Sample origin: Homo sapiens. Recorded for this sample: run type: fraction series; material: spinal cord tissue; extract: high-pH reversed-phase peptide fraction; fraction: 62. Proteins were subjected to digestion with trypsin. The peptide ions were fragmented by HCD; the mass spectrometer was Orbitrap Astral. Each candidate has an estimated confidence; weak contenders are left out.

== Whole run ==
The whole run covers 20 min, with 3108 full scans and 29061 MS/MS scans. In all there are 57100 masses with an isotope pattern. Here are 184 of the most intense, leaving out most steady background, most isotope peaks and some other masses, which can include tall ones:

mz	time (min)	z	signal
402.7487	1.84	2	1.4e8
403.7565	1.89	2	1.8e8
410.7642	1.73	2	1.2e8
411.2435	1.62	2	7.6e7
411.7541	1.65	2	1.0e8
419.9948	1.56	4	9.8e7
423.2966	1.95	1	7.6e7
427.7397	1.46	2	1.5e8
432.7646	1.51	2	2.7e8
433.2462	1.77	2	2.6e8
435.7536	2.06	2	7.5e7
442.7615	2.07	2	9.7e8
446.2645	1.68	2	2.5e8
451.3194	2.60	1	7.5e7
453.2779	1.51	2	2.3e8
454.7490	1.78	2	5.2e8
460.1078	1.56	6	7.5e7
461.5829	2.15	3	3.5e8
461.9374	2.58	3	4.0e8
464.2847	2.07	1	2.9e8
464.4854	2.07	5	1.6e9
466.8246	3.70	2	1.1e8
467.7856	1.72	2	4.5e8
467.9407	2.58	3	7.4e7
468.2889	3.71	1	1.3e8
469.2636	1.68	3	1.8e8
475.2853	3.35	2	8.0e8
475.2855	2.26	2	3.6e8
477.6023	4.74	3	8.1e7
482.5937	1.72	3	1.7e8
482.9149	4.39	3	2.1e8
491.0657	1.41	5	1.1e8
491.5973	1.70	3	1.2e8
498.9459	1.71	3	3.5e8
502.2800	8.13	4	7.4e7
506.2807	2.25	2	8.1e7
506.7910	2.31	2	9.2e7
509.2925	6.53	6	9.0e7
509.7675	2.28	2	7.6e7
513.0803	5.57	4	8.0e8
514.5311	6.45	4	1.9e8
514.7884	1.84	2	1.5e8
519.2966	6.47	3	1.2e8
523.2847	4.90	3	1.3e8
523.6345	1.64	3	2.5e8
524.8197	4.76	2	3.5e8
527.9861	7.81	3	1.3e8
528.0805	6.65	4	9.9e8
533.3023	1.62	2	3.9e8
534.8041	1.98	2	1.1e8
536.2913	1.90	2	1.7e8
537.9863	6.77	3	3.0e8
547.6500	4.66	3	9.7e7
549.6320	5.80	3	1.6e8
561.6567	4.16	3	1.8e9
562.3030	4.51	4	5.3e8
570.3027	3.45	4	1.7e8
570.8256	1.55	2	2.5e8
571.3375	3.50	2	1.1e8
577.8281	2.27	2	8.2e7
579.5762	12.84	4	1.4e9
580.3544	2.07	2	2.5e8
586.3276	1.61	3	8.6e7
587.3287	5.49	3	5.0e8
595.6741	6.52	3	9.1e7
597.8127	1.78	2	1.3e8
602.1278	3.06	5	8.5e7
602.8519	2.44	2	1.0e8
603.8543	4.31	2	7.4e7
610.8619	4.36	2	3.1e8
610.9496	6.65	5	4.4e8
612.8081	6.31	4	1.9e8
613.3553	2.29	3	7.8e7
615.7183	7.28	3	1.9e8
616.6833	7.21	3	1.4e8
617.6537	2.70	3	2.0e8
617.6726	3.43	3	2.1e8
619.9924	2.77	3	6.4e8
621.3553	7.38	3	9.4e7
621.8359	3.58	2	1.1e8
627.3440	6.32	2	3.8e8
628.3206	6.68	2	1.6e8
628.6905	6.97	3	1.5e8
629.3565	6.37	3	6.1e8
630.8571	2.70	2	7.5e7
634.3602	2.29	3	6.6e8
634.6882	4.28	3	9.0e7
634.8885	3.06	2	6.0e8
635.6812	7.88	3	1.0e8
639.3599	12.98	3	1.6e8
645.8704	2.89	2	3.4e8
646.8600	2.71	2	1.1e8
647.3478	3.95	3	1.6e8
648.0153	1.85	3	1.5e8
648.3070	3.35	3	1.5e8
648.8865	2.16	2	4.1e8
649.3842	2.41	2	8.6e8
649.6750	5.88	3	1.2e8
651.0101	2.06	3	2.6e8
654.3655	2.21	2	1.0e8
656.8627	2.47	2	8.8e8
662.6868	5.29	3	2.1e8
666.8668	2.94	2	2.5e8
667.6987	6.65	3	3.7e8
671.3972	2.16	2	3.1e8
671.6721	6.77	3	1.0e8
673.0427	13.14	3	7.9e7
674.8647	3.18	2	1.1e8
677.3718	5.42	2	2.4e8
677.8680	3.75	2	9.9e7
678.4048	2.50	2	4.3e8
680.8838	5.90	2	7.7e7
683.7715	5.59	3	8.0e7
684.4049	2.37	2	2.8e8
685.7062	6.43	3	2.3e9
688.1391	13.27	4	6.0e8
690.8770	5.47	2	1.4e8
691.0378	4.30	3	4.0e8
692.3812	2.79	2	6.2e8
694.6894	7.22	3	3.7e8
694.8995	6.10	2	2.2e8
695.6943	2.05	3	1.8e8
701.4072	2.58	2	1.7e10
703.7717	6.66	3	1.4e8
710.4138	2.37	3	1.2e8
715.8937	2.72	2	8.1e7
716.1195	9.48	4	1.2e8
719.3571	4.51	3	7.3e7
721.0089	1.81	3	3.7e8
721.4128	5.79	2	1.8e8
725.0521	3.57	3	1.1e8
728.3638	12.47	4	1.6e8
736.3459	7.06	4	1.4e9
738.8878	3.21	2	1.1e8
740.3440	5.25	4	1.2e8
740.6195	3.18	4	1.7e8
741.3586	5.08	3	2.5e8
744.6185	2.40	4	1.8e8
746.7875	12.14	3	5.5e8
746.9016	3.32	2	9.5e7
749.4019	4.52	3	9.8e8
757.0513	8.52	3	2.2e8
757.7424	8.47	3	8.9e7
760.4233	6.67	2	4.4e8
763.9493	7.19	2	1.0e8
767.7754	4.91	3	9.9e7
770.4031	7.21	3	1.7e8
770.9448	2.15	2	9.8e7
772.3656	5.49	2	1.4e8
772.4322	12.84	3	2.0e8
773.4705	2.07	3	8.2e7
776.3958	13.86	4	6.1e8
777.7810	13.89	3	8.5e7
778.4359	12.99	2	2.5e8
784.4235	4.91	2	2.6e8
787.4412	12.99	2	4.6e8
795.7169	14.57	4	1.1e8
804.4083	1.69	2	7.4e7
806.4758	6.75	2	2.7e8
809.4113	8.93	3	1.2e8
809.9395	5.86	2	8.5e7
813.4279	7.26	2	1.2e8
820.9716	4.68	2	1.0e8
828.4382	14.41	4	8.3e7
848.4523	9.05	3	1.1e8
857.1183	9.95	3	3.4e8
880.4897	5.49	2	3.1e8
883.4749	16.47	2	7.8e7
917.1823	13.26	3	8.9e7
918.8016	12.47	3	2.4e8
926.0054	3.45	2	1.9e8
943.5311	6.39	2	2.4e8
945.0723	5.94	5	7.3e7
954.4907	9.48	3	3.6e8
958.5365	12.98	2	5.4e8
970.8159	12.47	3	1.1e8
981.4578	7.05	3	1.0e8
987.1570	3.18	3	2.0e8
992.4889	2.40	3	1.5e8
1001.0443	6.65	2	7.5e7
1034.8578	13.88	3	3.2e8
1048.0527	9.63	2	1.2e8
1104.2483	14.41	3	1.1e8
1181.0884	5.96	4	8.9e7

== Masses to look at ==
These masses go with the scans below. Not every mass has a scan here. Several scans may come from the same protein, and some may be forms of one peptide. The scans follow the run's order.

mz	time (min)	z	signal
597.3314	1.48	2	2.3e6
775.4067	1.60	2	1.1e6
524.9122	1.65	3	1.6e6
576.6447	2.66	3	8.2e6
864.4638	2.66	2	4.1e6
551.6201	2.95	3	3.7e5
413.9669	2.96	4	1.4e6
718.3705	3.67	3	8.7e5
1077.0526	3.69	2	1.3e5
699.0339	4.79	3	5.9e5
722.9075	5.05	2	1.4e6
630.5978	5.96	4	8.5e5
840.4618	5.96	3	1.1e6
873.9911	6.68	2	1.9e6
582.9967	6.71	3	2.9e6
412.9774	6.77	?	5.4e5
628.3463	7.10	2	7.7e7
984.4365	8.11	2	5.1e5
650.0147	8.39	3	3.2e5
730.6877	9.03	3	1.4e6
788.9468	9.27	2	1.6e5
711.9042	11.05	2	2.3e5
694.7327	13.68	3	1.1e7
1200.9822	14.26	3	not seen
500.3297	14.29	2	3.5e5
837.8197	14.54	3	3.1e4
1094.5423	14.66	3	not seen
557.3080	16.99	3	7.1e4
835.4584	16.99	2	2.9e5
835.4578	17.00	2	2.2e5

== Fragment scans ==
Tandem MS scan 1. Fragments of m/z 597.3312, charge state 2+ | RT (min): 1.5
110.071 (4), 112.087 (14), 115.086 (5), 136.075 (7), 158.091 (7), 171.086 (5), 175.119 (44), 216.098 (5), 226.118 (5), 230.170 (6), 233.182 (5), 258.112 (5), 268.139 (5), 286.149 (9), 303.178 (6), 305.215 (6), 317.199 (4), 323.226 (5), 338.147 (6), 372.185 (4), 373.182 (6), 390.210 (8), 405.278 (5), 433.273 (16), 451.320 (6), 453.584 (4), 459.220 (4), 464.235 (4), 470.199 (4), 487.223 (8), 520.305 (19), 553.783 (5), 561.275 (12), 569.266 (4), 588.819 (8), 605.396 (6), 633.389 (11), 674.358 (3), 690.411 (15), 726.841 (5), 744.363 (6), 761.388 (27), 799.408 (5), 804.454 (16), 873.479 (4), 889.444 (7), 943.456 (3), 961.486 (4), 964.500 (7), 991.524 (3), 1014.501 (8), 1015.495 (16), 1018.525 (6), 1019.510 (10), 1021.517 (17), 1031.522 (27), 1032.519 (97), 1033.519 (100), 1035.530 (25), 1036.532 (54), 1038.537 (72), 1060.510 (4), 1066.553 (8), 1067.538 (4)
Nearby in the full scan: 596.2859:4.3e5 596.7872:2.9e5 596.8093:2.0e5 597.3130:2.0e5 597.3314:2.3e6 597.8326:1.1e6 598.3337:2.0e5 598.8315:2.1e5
Hits: {"[TMTpro]-QSLGNSQR": "99%"}
Protein: Protein FAM91A1 (FAM91A1, Q658Y4)
Assignments: 112.087 -> R-17 immonium, 158.091 -> y1-17, 175.119 -> y1, 286.149 -> y2-17, 303.178 -> y2, 305.215 -> cleaved tag, 372.185 -> int SLGN, 373.182 -> y3-17, 390.210 -> y3, 405.278 -> a1, 433.273 -> b1, 487.223 -> y4-17, 520.305 -> b2, 561.275 -> y5, 588.819 -> precursor-17^2+, 605.396 -> a3, 633.389 -> b3, 674.358 -> y6, 690.411 -> b4, 744.363 -> y7-17, 761.388 -> y7, 804.454 -> b5, 873.479 -> b6-18

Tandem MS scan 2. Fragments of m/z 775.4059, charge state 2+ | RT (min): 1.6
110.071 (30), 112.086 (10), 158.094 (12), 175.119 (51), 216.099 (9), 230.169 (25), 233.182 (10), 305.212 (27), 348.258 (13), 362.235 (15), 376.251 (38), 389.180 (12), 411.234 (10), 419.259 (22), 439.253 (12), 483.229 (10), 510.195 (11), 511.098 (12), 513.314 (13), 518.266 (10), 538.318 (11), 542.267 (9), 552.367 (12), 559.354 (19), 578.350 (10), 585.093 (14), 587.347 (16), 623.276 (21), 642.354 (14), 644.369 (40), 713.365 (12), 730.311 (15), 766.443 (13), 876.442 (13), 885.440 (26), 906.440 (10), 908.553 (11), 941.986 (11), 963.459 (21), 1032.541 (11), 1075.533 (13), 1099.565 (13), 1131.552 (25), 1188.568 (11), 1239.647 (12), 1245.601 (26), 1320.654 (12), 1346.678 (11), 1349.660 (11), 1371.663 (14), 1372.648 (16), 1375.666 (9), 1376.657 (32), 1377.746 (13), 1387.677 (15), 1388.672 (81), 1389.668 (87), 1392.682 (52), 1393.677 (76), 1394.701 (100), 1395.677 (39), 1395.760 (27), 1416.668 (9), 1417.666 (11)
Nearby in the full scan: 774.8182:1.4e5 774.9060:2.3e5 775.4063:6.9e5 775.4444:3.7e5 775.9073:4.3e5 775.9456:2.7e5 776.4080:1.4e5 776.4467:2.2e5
Hits: {"[TMTpro]-GGPAGPYQQSQR": "99%"}
Protein: Nondiscriminating glutamyl-tRNA synthetase EARS2, mitochondrial (EARS2, Q5JPH6)
Assignments: 112.086 -> R-17 immonium, 158.094 -> y1-17, 175.119 -> y1, 305.212 -> cleaved tag, 362.235 -> b1, 419.259 -> b2, 518.266 -> y4, 559.354 -> a4, 587.347 -> b4, 644.369 -> b5, 906.440 -> y7, 963.459 -> y8, 1032.541 -> b8, 1131.552 -> y10, 1188.568 -> y11

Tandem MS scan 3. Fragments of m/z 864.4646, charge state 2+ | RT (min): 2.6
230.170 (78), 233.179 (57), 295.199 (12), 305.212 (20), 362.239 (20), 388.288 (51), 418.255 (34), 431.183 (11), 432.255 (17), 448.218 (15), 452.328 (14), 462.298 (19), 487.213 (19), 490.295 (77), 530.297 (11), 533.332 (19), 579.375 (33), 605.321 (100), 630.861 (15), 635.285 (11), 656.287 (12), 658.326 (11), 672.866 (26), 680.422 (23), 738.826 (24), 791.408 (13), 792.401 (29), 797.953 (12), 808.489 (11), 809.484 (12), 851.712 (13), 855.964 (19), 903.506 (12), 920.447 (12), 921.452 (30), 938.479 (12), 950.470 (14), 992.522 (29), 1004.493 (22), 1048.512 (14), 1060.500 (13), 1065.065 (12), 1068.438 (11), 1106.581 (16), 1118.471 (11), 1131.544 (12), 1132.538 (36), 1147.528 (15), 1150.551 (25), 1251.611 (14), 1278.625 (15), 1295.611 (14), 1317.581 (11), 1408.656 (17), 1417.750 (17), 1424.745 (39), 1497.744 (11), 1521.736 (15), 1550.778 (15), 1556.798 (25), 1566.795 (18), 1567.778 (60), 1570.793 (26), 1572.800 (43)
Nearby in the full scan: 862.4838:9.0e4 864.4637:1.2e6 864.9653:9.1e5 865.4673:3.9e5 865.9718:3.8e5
Hits: {"[TMTpro]-GQDWEQTQK[TMTpro]": "99%"}
Protein: Deaminated glutathione amidase (NIT1, Q86X76)
Assignments: 362.239 -> b1, 462.298 -> a2, 490.295 -> b2, 579.375 -> y2, 605.321 -> b3, 680.422 -> y3, 791.408 -> b4, 808.489 -> y4, 855.964 -> precursor-17^2+, 920.447 -> b5, 1048.512 -> b6, 1106.581 -> y6-17, 1131.544 -> b7-18, 1132.538 -> b7-17

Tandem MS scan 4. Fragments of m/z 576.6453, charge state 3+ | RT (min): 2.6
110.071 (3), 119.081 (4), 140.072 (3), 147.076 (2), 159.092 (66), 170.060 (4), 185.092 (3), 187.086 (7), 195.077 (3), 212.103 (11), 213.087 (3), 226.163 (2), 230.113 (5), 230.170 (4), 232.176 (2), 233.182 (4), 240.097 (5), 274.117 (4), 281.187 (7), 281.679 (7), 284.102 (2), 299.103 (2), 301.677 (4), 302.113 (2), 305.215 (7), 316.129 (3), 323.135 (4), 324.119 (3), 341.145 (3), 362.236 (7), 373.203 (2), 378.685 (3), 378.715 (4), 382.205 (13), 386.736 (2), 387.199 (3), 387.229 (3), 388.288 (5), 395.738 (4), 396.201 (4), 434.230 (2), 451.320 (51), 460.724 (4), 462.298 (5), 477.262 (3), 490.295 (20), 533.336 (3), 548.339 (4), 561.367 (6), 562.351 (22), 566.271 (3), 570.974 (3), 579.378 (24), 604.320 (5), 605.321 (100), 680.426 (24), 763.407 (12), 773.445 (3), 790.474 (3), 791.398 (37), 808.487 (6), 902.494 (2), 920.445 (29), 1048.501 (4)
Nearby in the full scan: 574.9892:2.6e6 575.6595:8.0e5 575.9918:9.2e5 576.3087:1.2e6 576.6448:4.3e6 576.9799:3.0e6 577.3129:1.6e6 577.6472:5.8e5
Same neutral mass as scan 3, at another charge and at about the same time. The peaks in common include scan 3's b2, b3, b4, b5, b6, y2, y3 and y4.
Hits: {"[TMTpro]-GQDWEQTQK[TMTpro]": "99%"}
Protein: Deaminated glutathione amidase (NIT1, Q86X76)
Assignments: 159.092 -> W immonium, 212.103 -> int QT-18, 226.163 -> y1^2+, 230.113 -> int QT, 274.117 -> int DW-28, 281.679 -> y2-17^2+, 302.113 -> int DW, 305.215 -> cleaved tag, 316.129 -> int WE, 362.236 -> b1, 395.738 -> y4-18^2+, 451.320 -> y1, 462.298 -> a2, 490.295 -> b2, 561.367 -> y2-18, 562.351 -> y2-17, 570.974 -> precursor-17^3+, 579.378 -> y2, 605.321 -> b3, 680.426 -> y3, 763.407 -> a4, 790.474 -> y4-18, 791.398 -> b4, 808.487 -> y4, 920.445 -> b5, 1048.501 -> b6

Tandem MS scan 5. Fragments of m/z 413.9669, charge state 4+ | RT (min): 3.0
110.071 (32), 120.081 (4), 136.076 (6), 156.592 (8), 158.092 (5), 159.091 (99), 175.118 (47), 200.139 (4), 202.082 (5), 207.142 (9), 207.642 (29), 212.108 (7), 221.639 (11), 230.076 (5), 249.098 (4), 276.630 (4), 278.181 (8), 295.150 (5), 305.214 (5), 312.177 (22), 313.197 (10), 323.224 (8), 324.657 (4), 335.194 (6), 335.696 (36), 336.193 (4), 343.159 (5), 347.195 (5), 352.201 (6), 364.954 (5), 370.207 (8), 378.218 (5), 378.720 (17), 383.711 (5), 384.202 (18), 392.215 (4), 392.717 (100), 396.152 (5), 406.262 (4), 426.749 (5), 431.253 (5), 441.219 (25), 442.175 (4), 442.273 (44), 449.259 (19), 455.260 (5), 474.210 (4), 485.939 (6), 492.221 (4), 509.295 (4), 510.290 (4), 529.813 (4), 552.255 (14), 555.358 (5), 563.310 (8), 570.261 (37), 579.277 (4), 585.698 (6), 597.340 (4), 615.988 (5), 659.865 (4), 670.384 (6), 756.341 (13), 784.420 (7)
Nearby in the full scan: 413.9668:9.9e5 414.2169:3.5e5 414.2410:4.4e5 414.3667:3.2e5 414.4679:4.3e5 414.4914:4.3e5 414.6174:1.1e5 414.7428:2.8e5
Hits: {"[TMTpro]-HLDNLWEEHR": "99%"}
Protein: E3 ubiquitin-protein ligase RNF14 (RNF14, Q9UBS8)
Assignments: 110.071 -> H immonium, 156.592 -> y2^2+, 158.092 -> y1-17, 159.091 -> W immonium, 175.118 -> y1, 202.082 -> int DN-28, 212.108 -> y3-18^2+, 221.639 -> b1^2+, 230.076 -> int DN, 276.630 -> y4-18^2+, 278.181 -> b2^2+, 295.150 -> y2-17, 305.214 -> cleaved tag, 312.177 -> y2, 335.696 -> b3^2+, 343.159 -> int LDN, 383.711 -> b4-18^2+, 384.202 -> b4-17^2+, 392.717 -> b4^2+, 396.152 -> int EEH, 441.219 -> y3, 442.273 -> b1, 449.259 -> b5^2+, 552.255 -> y4-18, 555.358 -> b2, 570.261 -> y4, 670.384 -> b3, 756.341 -> y5, 784.420 -> b4

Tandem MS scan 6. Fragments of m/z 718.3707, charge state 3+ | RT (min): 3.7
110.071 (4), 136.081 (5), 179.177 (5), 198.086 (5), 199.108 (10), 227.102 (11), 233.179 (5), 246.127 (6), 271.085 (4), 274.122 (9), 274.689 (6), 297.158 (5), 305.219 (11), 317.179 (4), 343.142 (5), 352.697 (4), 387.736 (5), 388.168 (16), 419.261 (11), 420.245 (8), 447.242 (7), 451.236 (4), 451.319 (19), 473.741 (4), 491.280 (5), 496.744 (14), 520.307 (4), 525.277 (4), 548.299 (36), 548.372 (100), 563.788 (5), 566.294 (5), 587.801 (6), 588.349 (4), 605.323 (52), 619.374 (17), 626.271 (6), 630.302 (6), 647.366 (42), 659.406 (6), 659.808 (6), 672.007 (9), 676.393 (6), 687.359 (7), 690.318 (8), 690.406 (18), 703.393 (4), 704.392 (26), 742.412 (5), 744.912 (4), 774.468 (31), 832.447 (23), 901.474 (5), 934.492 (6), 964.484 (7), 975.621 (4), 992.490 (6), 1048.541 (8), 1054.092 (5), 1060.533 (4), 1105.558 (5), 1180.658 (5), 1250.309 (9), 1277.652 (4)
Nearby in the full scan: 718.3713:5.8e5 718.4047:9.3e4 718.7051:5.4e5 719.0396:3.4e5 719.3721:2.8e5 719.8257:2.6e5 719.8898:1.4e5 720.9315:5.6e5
Hits: {"[TMTpro]-DGQVQC[Carbamidomethyl]LNC[Carbamidomethyl]PEPK[TMTpro]": "99%"}
Protein: E3 ubiquitin-protein ligase RNF14 (RNF14, Q9UBS8)
Assignments: 199.108 -> int PE-28, 227.102 -> int PE, 246.127 -> int C[Carbamidomethyl]L-28, 274.122 -> int C[Carbamidomethyl]L, 274.689 -> y2^2+, 387.736 -> y4^2+, 420.245 -> b1, 451.319 -> y1, 548.372 -> y2, 605.323 -> b3, 659.406 -> y3-18, 676.393 -> a4, 687.359 -> b4-17, 704.392 -> b4, 774.468 -> y4, 832.447 -> b5, 934.492 -> y5, 964.484 -> a6, 992.490 -> b6, 1048.541 -> y6, 1105.558 -> b7

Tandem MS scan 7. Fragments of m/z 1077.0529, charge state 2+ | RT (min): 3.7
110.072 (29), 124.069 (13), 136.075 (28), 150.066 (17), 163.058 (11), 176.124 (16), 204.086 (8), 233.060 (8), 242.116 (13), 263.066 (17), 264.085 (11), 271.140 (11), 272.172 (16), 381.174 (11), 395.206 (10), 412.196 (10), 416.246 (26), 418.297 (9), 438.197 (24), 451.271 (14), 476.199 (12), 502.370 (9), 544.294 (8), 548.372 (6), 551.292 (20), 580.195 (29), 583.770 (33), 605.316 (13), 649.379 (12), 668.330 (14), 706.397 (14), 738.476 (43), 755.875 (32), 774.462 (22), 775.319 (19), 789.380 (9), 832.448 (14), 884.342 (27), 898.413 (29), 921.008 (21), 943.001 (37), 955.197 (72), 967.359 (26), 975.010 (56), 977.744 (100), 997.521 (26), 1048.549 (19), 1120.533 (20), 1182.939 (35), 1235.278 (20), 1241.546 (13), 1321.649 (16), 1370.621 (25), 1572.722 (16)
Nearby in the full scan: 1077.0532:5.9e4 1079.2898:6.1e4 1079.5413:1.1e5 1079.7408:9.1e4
Same neutral mass as scan 6, at another charge and at about the same time. Shared peaks include scan 6's b3, b5, y2, y4 and y6.
Hits: {"[TMTpro]-DGQVQC[Carbamidomethyl]LNC[Carbamidomethyl]PEPK[TMTpro]": "90%"}
Protein: E3 ubiquitin-protein ligase RNF14 (RNF14, Q9UBS8)
Assignments: 548.372 -> y2, 605.316 -> b3, 774.462 -> y4, 832.448 -> b5, 1048.549 -> y6, 1321.649 -> y8

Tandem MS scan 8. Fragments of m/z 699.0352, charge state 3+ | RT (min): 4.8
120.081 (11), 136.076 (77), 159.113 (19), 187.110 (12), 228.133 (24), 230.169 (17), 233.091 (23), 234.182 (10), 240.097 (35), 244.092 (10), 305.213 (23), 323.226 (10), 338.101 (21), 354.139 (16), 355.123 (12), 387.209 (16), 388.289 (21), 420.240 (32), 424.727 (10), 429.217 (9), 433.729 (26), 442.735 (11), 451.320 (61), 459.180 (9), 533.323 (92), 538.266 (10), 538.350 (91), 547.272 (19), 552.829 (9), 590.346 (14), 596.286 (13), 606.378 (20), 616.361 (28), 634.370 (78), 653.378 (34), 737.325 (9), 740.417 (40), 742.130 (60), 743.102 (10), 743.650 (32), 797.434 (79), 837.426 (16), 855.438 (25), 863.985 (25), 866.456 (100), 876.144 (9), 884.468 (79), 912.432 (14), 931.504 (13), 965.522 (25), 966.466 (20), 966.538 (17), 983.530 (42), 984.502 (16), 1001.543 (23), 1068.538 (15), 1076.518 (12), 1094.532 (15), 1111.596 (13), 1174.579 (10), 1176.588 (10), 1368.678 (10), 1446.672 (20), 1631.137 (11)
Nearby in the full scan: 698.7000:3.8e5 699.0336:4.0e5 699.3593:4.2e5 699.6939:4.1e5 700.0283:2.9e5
Hits: {"[TMTpro]-DLTYSVQQDSDSK[TMTpro] with an M+1 precursor": "99%"}
Protein: A-kinase anchor protein 6 (AKAP6, Q13023)
Assignments: 136.076 -> Y immonium, 228.133 -> int VQ, 244.092 -> int QD, 305.213 -> cleaved tag, 420.240 -> b1, 451.320 -> y1, 459.180 -> int QQDS, 533.323 -> b2, 538.350 -> y2, 547.272 -> y7-18^2+, 606.378 -> a3, 616.361 -> b3-18, 634.370 -> b3, 653.378 -> y3, 740.417 -> y4, 797.434 -> b4, 837.426 -> y5-18, 855.438 -> y5, 866.456 -> b5-18, 884.468 -> b5, 965.522 -> b6-18, 966.466 -> y6-17, 983.530 -> b6, 1094.532 -> y7-17, 1111.596 -> b7

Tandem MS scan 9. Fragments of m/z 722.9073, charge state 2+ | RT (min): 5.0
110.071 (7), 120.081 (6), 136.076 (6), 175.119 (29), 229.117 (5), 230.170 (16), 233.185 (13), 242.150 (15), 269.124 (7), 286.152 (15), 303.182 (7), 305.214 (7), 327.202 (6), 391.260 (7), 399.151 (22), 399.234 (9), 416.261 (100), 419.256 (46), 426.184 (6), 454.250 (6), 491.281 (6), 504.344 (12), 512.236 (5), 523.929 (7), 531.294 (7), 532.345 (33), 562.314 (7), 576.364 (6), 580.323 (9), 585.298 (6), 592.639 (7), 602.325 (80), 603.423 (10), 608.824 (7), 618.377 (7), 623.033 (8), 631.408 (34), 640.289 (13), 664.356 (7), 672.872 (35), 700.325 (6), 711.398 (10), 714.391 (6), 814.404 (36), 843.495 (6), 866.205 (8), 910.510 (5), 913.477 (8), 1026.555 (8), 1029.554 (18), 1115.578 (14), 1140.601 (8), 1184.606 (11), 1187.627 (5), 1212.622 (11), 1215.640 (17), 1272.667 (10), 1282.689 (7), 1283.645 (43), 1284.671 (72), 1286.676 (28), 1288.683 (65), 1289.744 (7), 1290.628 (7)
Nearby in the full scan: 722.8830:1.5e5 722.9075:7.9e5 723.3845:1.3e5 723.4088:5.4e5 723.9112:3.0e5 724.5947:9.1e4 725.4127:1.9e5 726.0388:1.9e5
Hits: {"[TMTpro]-NLVPDADIQR": "99%"}
Protein: Phytanoyl-CoA dioxygenase, peroxisomal (PHYH, O14832)
Assignments: 175.119 -> y1, 229.117 -> int DI, 242.150 -> int IQ, 286.152 -> y2-17, 305.214 -> cleaved tag, 391.260 -> a1, 399.151 -> int PDAD, 399.234 -> y3-17, 416.261 -> y3, 419.256 -> b1, 504.344 -> a2, 512.236 -> int PDADI, 531.294 -> y4, 532.345 -> b2, 585.298 -> y5-17, 602.325 -> y5, 631.408 -> b3, 640.289 -> int PDADIQ, 700.325 -> y6-17, 714.391 -> precursor-17^2+, 814.404 -> y7, 843.495 -> b5, 913.477 -> y8, 1026.555 -> y9, 1029.554 -> b7

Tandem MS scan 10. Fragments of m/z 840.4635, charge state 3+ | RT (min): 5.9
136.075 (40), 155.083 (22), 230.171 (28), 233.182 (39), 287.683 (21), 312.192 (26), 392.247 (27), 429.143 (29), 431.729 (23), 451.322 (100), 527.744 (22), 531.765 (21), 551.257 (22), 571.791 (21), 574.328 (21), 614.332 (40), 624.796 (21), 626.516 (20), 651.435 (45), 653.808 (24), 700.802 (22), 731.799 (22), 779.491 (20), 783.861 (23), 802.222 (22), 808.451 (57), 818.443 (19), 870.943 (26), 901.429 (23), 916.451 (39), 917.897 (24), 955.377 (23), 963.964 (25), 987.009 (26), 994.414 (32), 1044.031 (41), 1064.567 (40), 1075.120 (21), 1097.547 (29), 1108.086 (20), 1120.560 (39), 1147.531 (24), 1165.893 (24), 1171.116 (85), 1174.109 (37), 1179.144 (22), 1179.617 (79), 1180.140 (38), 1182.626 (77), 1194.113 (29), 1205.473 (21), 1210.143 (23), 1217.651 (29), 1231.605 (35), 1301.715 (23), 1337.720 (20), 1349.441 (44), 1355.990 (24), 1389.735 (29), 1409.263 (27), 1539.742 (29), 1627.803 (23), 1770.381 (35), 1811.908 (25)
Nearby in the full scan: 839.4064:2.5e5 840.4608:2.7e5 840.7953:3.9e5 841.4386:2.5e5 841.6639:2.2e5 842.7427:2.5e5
Hits: {"[TMTpro]-SHENEAEALRGEIQSLK[TMTpro]": "90%"}
Protein: Unconventional myosin-Va (MYO5A, Q9Y4I1)
Assignments: 392.247 -> b1, 451.322 -> y1, 551.257 -> b7^2+, 651.435 -> y3, 779.491 -> y4, 870.943 -> b13^2+, 901.429 -> b5, 1064.567 -> y16^2+, 1627.803 -> b12

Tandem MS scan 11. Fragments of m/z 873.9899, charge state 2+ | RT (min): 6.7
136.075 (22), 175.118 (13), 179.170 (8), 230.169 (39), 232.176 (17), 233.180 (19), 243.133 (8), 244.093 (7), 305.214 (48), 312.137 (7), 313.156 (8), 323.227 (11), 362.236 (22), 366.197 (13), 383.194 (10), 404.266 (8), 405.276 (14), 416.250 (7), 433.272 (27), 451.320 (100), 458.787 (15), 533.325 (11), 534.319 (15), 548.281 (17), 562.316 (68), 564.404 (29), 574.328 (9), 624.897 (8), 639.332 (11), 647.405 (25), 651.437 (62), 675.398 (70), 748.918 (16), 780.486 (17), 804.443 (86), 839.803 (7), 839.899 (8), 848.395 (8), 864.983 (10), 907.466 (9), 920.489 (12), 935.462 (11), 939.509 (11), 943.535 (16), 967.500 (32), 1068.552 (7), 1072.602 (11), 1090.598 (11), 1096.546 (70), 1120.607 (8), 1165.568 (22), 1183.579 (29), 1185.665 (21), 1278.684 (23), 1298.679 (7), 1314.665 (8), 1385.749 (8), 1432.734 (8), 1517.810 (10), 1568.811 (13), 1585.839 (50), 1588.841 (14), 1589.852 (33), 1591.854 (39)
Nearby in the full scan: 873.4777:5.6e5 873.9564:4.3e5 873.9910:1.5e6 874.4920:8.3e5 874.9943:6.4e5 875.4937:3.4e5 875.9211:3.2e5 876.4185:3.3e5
Hits: {"[TMTpro]-GAELEYESLK[TMTpro]": "99%"}
Protein: Unconventional myosin-Va (MYO5A, Q9Y4I1)
Assignments: 136.075 -> Y immonium, 243.133 -> int EL, 305.214 -> cleaved tag, 362.236 -> b1, 405.276 -> a2, 433.272 -> b2, 451.320 -> y1, 534.319 -> a3, 562.316 -> b3, 564.404 -> y2, 647.405 -> a4, 651.437 -> y3, 675.398 -> b4, 780.486 -> y4, 804.443 -> b5, 864.983 -> precursor-18^2+, 939.509 -> a6, 943.535 -> y5, 967.500 -> b6, 1068.552 -> a7, 1096.546 -> b7, 1165.568 -> b8-18, 1183.579 -> b8, 1185.665 -> y7, 1385.749 -> y9

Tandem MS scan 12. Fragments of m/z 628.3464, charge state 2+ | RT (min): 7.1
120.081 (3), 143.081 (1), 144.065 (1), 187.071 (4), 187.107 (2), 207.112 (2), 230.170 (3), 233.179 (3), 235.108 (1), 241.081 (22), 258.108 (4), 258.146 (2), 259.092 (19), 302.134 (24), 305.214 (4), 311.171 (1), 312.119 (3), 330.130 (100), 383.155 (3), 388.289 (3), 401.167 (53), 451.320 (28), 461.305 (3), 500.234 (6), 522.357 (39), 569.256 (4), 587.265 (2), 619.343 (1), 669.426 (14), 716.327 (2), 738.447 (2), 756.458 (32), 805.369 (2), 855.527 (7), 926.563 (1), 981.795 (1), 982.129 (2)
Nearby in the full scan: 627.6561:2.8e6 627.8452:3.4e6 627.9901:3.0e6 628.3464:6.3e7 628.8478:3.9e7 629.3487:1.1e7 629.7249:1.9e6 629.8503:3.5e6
Hits: {"[Acetyl]-TDAAVSFAK[TMTpro]": "99%"}
Protein: ADP/ATP translocase 2 (SLC25A5, P05141)
Assignments: 120.081 -> F immonium, 143.081 -> int AA, 144.065 -> b1, 187.071 -> int DA, 187.107 -> int VS, 207.112 -> int SF-28, 235.108 -> int SF, 241.081 -> b2-18, 258.108 -> int DAA, 258.146 -> int AVS, 259.092 -> b2, 302.134 -> a3, 305.214 -> cleaved tag, 312.119 -> b3-18, 330.130 -> b3, 383.155 -> b4-18, 401.167 -> b4, 451.320 -> y1, 500.234 -> b5, 522.357 -> y2, 569.256 -> b6-18, 587.265 -> b6, 619.343 -> precursor-18^2+, 669.426 -> y3, 716.327 -> b7-18, 738.447 -> y4-18, 756.458 -> y4, 805.369 -> b8, 855.527 -> y5, 926.563 -> y6

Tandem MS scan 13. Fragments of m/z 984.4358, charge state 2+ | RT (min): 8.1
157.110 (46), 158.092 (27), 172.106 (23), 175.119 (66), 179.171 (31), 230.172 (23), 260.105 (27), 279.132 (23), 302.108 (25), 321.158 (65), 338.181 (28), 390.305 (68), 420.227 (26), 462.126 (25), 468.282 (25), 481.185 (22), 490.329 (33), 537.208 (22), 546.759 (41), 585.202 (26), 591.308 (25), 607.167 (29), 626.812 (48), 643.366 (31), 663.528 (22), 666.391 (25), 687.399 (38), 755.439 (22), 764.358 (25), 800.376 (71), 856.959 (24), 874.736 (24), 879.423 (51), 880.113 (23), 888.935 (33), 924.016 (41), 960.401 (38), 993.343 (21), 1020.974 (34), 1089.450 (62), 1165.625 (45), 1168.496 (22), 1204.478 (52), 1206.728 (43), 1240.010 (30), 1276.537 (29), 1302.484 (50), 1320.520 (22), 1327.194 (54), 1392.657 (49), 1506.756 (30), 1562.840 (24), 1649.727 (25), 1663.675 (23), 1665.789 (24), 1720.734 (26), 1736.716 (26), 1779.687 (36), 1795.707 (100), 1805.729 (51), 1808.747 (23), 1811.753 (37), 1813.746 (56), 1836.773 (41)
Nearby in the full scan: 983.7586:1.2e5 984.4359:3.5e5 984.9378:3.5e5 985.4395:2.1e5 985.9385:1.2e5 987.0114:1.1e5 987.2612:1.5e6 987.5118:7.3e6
Hits: {"[TMTpro]-LC[Carbamidomethyl]ADDEC[Carbamidomethyl]SMLMYR": "99%"}
Protein: Transport and Golgi organization protein 1 homolog (MIA3, Q5JRA6)
Assignments: 157.110 -> y1-18, 158.092 -> y1-17, 175.119 -> y1, 321.158 -> y2-17, 338.181 -> y2, 390.305 -> a1, 462.126 -> int C[Carbamidomethyl]ADD, 800.376 -> y6, 879.423 -> b5, 960.401 -> y7, 1089.450 -> y8, 1168.496 -> b7, 1204.478 -> y9, 1302.484 -> y10-17

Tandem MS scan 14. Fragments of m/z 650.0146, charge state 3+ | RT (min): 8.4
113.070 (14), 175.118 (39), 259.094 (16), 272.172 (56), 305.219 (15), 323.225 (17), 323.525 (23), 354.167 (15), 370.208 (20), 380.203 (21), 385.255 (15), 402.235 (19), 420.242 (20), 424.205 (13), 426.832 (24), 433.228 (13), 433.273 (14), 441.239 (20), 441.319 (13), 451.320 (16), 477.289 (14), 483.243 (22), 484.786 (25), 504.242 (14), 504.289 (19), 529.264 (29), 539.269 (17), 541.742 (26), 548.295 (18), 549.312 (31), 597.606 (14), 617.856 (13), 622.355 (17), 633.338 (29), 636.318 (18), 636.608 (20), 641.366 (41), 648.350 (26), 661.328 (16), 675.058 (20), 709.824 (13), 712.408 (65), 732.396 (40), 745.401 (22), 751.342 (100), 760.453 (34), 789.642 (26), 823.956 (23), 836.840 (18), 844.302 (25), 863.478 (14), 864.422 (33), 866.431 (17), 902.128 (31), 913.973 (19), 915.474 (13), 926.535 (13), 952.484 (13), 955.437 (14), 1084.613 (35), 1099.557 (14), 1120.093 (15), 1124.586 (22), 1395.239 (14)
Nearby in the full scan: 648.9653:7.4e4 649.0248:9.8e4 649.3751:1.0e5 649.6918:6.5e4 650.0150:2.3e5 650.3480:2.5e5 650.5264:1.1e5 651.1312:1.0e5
Hits: {"[TMTpro]-DSEDITGTLAQQLPR": "99%"}
Protein: Ankyrin repeat domain-containing protein 16 (ANKRD16, Q6P6B7)
Assignments: 175.118 -> y1, 272.172 -> y2, 370.208 -> int QQL, 385.255 -> y3, 420.242 -> b1, 636.318 -> b3, 641.366 -> y5, 648.350 -> y12-17^2+, 712.408 -> y6, 751.342 -> b4, 864.422 -> b5, 926.535 -> y8, 1084.613 -> y10

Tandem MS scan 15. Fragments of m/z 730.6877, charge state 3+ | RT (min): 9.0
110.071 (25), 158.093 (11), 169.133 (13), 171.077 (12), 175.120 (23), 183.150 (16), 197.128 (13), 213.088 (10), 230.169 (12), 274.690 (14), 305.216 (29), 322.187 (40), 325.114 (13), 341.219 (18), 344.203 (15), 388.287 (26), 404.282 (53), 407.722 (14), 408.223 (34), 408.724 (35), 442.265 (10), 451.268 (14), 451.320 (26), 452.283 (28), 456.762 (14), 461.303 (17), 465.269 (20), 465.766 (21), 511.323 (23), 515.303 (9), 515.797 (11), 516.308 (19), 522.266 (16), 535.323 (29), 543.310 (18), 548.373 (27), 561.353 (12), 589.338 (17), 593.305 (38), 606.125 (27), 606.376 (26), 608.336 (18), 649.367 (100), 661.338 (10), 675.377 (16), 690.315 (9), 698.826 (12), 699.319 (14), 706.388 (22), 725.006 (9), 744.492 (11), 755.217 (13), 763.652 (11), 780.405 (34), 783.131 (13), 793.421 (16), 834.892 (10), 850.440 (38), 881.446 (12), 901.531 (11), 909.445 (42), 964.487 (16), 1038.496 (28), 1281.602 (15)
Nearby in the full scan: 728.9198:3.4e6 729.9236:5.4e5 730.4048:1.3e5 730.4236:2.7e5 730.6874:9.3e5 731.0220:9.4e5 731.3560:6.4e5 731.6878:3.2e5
Hits: {"[TMTpro]-VMNMEESTNGSLAAEFR": "99%"}
Protein: Signal transducer and activator of transcription 1-alpha/beta (STAT1, P42224)
Assignments: 158.093 -> y1-17, 175.120 -> y1, 305.216 -> cleaved tag, 322.187 -> y2, 404.282 -> b1, 522.266 -> y4, 535.323 -> b2, 593.305 -> y5, 649.367 -> b3, 706.388 -> y6, 725.006 -> precursor-17^3+, 780.405 -> b4, 793.421 -> y7, 850.440 -> y8, 909.445 -> b5, 964.487 -> y9, 1038.496 -> b6, 1281.602 -> y12

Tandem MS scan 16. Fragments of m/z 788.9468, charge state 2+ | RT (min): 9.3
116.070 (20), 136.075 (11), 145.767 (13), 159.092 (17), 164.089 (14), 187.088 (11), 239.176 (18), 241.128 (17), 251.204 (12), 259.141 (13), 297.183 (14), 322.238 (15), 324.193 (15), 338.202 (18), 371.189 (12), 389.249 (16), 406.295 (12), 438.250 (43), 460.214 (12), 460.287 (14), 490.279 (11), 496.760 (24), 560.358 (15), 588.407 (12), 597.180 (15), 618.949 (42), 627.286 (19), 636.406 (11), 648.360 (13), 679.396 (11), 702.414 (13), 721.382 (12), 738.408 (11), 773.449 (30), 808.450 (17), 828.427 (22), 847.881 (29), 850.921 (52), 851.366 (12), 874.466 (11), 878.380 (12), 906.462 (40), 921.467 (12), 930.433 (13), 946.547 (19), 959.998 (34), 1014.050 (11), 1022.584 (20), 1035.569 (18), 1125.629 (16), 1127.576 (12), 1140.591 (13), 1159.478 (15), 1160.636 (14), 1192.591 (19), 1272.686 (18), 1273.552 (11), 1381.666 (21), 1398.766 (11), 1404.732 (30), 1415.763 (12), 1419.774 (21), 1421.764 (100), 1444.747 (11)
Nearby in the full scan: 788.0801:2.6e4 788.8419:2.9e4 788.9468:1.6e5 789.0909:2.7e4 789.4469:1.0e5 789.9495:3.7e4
Hits: {"[TMTpro]-EQLEAALELTR": "90%"}
Protein: Pleckstrin homology domain-containing family A member 4 (PLEKHA4, Q9H4M7)
Assignments: 259.141 -> y2-17, 389.249 -> y3, 702.414 -> y6, 773.449 -> y7, 1125.629 -> y10-18

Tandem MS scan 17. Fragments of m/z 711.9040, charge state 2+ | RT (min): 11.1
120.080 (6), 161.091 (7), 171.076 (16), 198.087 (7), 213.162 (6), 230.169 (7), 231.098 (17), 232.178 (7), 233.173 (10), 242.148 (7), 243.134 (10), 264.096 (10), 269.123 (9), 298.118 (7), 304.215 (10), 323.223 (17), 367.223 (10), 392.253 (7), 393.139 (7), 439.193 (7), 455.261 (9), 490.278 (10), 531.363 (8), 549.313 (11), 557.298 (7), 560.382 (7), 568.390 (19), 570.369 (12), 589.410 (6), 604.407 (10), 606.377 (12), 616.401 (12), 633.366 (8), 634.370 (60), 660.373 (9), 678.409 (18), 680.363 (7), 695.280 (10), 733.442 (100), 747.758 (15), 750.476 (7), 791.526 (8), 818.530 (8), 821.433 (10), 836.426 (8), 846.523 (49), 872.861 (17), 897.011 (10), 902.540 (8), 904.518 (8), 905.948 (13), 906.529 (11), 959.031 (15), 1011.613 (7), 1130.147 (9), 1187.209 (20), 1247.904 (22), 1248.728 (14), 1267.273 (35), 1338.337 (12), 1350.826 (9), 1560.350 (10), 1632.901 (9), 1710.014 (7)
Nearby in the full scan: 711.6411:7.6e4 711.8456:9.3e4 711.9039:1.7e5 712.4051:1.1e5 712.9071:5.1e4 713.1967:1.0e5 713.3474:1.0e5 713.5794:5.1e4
Hits: {"[TMTpro]-SLEVIQSTEL": "90%"}
Protein: Solute carrier family 2, facilitated glucose transporter member 11 (SLC2A11, Q9BYW1)
Assignments: 243.134 -> y2-18, 392.253 -> b1, 606.377 -> a3, 634.370 -> b3, 733.442 -> b4, 818.530 -> a5, 846.523 -> b5

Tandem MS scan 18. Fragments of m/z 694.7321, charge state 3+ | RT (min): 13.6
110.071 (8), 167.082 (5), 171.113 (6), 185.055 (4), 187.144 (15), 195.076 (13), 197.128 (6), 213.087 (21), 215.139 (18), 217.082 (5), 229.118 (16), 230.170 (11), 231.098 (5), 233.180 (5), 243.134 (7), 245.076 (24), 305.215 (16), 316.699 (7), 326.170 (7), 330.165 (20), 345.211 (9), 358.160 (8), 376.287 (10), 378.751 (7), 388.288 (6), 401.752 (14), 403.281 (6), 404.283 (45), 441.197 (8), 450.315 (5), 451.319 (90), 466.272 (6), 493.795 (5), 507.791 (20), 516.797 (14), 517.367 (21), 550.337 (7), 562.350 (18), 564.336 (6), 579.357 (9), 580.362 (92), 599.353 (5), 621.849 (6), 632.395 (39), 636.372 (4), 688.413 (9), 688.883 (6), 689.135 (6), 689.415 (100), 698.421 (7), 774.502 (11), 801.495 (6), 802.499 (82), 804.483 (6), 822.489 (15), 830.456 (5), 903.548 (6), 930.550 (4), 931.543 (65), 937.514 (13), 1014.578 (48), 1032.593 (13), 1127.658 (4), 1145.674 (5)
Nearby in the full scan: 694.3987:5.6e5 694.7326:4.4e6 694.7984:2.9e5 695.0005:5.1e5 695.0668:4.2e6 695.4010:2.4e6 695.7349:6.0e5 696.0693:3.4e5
Hits: {"[TMTpro]-VIDGLETLDELEK[TMTpro]": "99%"}
Protein: Peptidyl-prolyl cis-trans isomerase-like 3 (PPIL3, Q9H2H8)
Assignments: 171.113 -> int GL, 187.144 -> int TL-28, 197.128 -> int TL-18, 213.087 -> int ET-18, 215.139 -> int TL, 217.082 -> int DE-28, 229.118 -> int ID, 231.098 -> int ET, 243.134 -> int LE, 245.076 -> int DE, 305.215 -> cleaved tag, 330.165 -> int TLD, 358.160 -> int LDE, 376.287 -> a1, 404.283 -> b1, 451.319 -> y1, 516.797 -> y6-18^2+, 517.367 -> b2, 562.350 -> y2-18, 580.362 -> y2, 632.395 -> b3, 688.883 -> y9-17^2+, 689.415 -> b4, 774.502 -> a5, 802.499 -> b5, 804.483 -> y4-18, 822.489 -> y4, 903.548 -> a6, 931.543 -> b6, 937.514 -> y5, 1014.578 -> b7-18, 1032.593 -> b7, 1127.658 -> b8-18, 1145.674 -> b8

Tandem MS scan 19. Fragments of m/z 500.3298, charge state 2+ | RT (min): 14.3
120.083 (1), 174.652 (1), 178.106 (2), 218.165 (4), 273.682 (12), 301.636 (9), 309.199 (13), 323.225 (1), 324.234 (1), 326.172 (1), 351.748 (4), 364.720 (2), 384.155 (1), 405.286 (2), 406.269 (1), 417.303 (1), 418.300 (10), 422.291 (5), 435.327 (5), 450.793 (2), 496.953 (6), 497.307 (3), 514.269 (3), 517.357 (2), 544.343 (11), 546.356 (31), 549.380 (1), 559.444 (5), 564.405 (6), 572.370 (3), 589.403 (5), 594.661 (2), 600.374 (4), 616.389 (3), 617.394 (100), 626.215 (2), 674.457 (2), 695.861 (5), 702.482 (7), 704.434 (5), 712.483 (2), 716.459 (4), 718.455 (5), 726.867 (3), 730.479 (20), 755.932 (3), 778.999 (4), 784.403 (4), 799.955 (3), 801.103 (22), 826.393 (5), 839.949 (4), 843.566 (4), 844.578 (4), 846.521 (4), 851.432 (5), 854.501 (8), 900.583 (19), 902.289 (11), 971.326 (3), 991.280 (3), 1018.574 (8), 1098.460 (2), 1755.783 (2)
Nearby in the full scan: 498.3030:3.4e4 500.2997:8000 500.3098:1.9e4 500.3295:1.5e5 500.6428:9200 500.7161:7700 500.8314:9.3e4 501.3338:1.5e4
Hits: no peptide assigned

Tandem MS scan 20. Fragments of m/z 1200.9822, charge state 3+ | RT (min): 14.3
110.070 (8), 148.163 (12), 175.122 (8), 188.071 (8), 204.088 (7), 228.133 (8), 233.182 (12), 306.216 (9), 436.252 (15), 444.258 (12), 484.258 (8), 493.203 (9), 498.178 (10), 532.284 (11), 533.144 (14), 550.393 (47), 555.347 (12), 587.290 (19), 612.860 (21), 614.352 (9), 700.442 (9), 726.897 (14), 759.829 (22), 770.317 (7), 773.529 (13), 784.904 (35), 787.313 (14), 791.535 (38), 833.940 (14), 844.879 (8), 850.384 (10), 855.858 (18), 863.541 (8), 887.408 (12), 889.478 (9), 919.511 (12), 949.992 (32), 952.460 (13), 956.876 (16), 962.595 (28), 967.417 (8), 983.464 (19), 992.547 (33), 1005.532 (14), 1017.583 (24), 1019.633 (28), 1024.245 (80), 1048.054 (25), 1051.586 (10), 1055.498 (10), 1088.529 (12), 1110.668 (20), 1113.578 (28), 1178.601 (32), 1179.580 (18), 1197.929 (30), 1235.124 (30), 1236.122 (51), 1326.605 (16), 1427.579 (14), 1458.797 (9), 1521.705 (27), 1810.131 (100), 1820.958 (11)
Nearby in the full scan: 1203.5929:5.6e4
Hits: {"[TMTpro]-QEDK[TMTpro]DDLDVTELTNEDLLDQLVK[TMTpro]": "90%"}
Protein: Lamina-associated polypeptide 2, isoform alpha (TMPO, P42166)
Assignments: 550.393 -> y2, 726.897 -> b7^2+, 773.529 -> y4-18, 791.535 -> y4, 833.940 -> b9^2+, 1005.532 -> b12^2+, 1017.583 -> y15^2+, 1019.633 -> y6, 1235.124 -> b16^2+

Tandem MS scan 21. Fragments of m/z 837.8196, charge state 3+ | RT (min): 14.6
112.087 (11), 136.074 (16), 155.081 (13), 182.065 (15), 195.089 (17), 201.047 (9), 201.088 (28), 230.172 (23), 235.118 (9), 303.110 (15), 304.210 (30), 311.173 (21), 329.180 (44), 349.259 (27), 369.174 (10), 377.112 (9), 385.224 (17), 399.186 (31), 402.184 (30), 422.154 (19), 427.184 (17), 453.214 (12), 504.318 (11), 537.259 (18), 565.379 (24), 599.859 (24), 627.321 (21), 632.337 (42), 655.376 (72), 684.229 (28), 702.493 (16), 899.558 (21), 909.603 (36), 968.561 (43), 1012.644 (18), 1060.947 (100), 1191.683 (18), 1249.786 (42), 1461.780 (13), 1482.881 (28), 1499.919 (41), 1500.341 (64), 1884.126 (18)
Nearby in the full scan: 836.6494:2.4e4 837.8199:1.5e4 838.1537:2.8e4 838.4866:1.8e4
Hits: {"[TMTpro]-C[Carbamidomethyl]YLLSAPGPHVLLLVTQLGR": "50%", "another sequence or form": "50%"}
Protein: GTPase IMAP family member 2 (GIMAP2, Q9UG22), if the peptide is right
Assignments: 112.087 -> R-17 immonium, 136.074 -> Y immonium, 655.376 -> y6-18, 899.558 -> y8, 1012.644 -> y9, 1482.881 -> y14-17, 1499.919 -> y14, 1884.126 -> y18

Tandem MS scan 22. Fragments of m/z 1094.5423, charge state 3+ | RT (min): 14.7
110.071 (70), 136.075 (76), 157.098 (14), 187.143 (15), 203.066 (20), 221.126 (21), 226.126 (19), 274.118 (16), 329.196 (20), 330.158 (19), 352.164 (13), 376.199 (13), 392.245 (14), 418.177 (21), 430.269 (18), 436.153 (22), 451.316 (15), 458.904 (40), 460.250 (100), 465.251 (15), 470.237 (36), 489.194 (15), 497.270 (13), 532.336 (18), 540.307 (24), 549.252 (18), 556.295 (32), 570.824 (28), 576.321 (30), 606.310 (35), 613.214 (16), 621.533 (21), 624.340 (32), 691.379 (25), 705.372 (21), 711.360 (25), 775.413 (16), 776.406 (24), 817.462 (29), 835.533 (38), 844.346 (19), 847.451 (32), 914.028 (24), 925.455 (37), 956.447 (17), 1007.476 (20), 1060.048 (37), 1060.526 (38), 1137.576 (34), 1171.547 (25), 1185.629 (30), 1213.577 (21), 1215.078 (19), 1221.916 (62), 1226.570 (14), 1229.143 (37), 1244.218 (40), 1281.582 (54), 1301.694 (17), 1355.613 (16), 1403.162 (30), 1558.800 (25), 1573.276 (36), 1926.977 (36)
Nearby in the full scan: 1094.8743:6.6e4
Hits: {"[TMTpro]-EGDVAAC[Carbamidomethyl]YANPSLAQEELGWTAALGLDR": "90%"}
Protein: UDP-glucose 4-epimerase (GALE, Q14376)
Assignments: 136.075 -> Y immonium, 460.250 -> y4, 497.270 -> int PSLAQ, 606.310 -> b3, 705.372 -> b4, 776.406 -> b5, 847.451 -> b6, 1007.476 -> b7, 1301.694 -> y12, 1355.613 -> b10, 1558.800 -> y14, 1926.977 -> y18

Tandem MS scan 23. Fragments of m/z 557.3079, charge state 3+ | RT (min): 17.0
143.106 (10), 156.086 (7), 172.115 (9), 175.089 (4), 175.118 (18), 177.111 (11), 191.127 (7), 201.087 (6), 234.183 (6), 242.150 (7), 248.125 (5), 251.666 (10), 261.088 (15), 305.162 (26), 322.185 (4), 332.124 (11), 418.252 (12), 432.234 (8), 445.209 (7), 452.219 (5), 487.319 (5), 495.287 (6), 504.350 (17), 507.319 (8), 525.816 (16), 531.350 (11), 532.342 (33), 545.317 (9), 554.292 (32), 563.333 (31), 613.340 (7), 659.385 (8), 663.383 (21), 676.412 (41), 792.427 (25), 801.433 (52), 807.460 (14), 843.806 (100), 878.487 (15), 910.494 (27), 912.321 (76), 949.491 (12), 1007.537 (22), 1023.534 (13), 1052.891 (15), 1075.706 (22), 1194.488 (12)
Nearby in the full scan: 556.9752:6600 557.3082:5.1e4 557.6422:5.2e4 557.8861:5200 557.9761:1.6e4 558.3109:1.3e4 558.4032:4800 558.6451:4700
Hits: {"[TMTpro]-NIMEAMLQLFR": "99%"}
Protein: Golgi-specific brefeldin A-resistance guanine nucleotide exchange factor 1 (GBF1, Q92538)
Assignments: 175.118 -> y1, 305.162 -> y2-17, 322.185 -> y2, 418.252 -> y3-17, 445.209 -> int IMEA, 504.350 -> a2, 532.342 -> b2, 545.317 -> y4-18, 563.333 -> y4, 659.385 -> y5-17, 663.383 -> b3, 676.412 -> y5, 792.427 -> b4, 807.460 -> y6, 878.487 -> y7, 1007.537 -> y8

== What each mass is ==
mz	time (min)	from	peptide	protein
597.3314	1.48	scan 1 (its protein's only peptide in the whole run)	[TMTpro]-QSLGNSQR	FAM91A1 (rests on one peptide)
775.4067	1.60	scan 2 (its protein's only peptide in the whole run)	[TMTpro]-GGPAGPYQQSQR	EARS2 (rests on one peptide)
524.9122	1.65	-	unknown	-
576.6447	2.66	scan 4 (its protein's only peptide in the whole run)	[TMTpro]-GQDWEQTQK[TMTpro]	NIT1 (rests on one peptide)
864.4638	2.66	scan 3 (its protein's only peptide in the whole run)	[TMTpro]-GQDWEQTQK[TMTpro]	NIT1 (rests on one peptide)
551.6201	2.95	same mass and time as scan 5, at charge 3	[TMTpro]-HLDNLWEEHR	RNF14
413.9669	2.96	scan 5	[TMTpro]-HLDNLWEEHR	RNF14
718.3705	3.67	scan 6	[TMTpro]-DGQVQC[Carbamidomethyl]LNC[Carbamidomethyl]PEPK[TMTpro]	RNF14
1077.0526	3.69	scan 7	[TMTpro]-DGQVQC[Carbamidomethyl]LNC[Carbamidomethyl]PEPK[TMTpro]	RNF14
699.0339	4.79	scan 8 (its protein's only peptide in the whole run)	[TMTpro]-DLTYSVQQDSDSK[TMTpro] with an M+1 precursor	AKAP6 (rests on one peptide)
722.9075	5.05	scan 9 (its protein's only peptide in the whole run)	[TMTpro]-NLVPDADIQR	PHYH (rests on one peptide)
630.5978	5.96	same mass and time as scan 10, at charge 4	[TMTpro]-SHENEAEALRGEIQSLK[TMTpro]	MYO5A
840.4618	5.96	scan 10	[TMTpro]-SHENEAEALRGEIQSLK[TMTpro]	MYO5A
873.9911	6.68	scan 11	[TMTpro]-GAELEYESLK[TMTpro]	MYO5A
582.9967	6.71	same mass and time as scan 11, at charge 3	[TMTpro]-GAELEYESLK[TMTpro]	MYO5A
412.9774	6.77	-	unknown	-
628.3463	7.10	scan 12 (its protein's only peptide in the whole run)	[Acetyl]-TDAAVSFAK[TMTpro]	SLC25A5 (rests on one peptide)
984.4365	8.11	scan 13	[TMTpro]-LC[Carbamidomethyl]ADDEC[Carbamidomethyl]SMLMYR	MIA3
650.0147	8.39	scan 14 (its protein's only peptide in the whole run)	[TMTpro]-DSEDITGTLAQQLPR	ANKRD16 (rests on one peptide)
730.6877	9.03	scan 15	[TMTpro]-VMNMEESTNGSLAAEFR	STAT1
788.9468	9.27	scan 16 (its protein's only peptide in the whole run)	[TMTpro]-EQLEAALELTR	PLEKHA4 (rests on one peptide)
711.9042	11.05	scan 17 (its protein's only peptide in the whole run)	[TMTpro]-SLEVIQSTEL	SLC2A11 (rests on one peptide)
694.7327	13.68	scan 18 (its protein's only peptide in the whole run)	[TMTpro]-VIDGLETLDELEK[TMTpro]	PPIL3 (rests on one peptide)
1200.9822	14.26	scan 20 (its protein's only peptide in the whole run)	[TMTpro]-QEDK[TMTpro]DDLDVTELTNEDLLDQLVK[TMTpro]	TMPO (rests on one peptide)
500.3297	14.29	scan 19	unknown	-
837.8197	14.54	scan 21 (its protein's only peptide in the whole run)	[TMTpro]-C[Carbamidomethyl]YLLSAPGPHVLLLVTQLGR (uncertain)	GIMAP2, if the peptide is right (rests on one peptide)
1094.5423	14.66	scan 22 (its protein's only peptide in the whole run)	[TMTpro]-EGDVAAC[Carbamidomethyl]YANPSLAQEELGWTAALGLDR	GALE (rests on one peptide)
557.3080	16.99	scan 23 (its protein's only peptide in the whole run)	[TMTpro]-NIMEAMLQLFR	GBF1 (rests on one peptide)
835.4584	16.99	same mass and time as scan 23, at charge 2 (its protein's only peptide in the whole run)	[TMTpro]-NIMEAMLQLFR	GBF1 (rests on one peptide)
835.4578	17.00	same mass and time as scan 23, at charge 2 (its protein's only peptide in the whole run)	[TMTpro]-NIMEAMLQLFR	GBF1 (rests on one peptide)

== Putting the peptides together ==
- Scans 5, 6 and 7: 2 peptides of E3 ubiquitin-protein ligase RNF14 (RNF14, Q9UBS8). These scans cover residues 109-118 and 257-269 of its 474 residues.
- Scans 10 and 11: 2 peptides of Unconventional myosin-Va (MYO5A, Q9Y4I1). These scans cover residues 1198-1207 and 1359-1375 of its 1855 residues.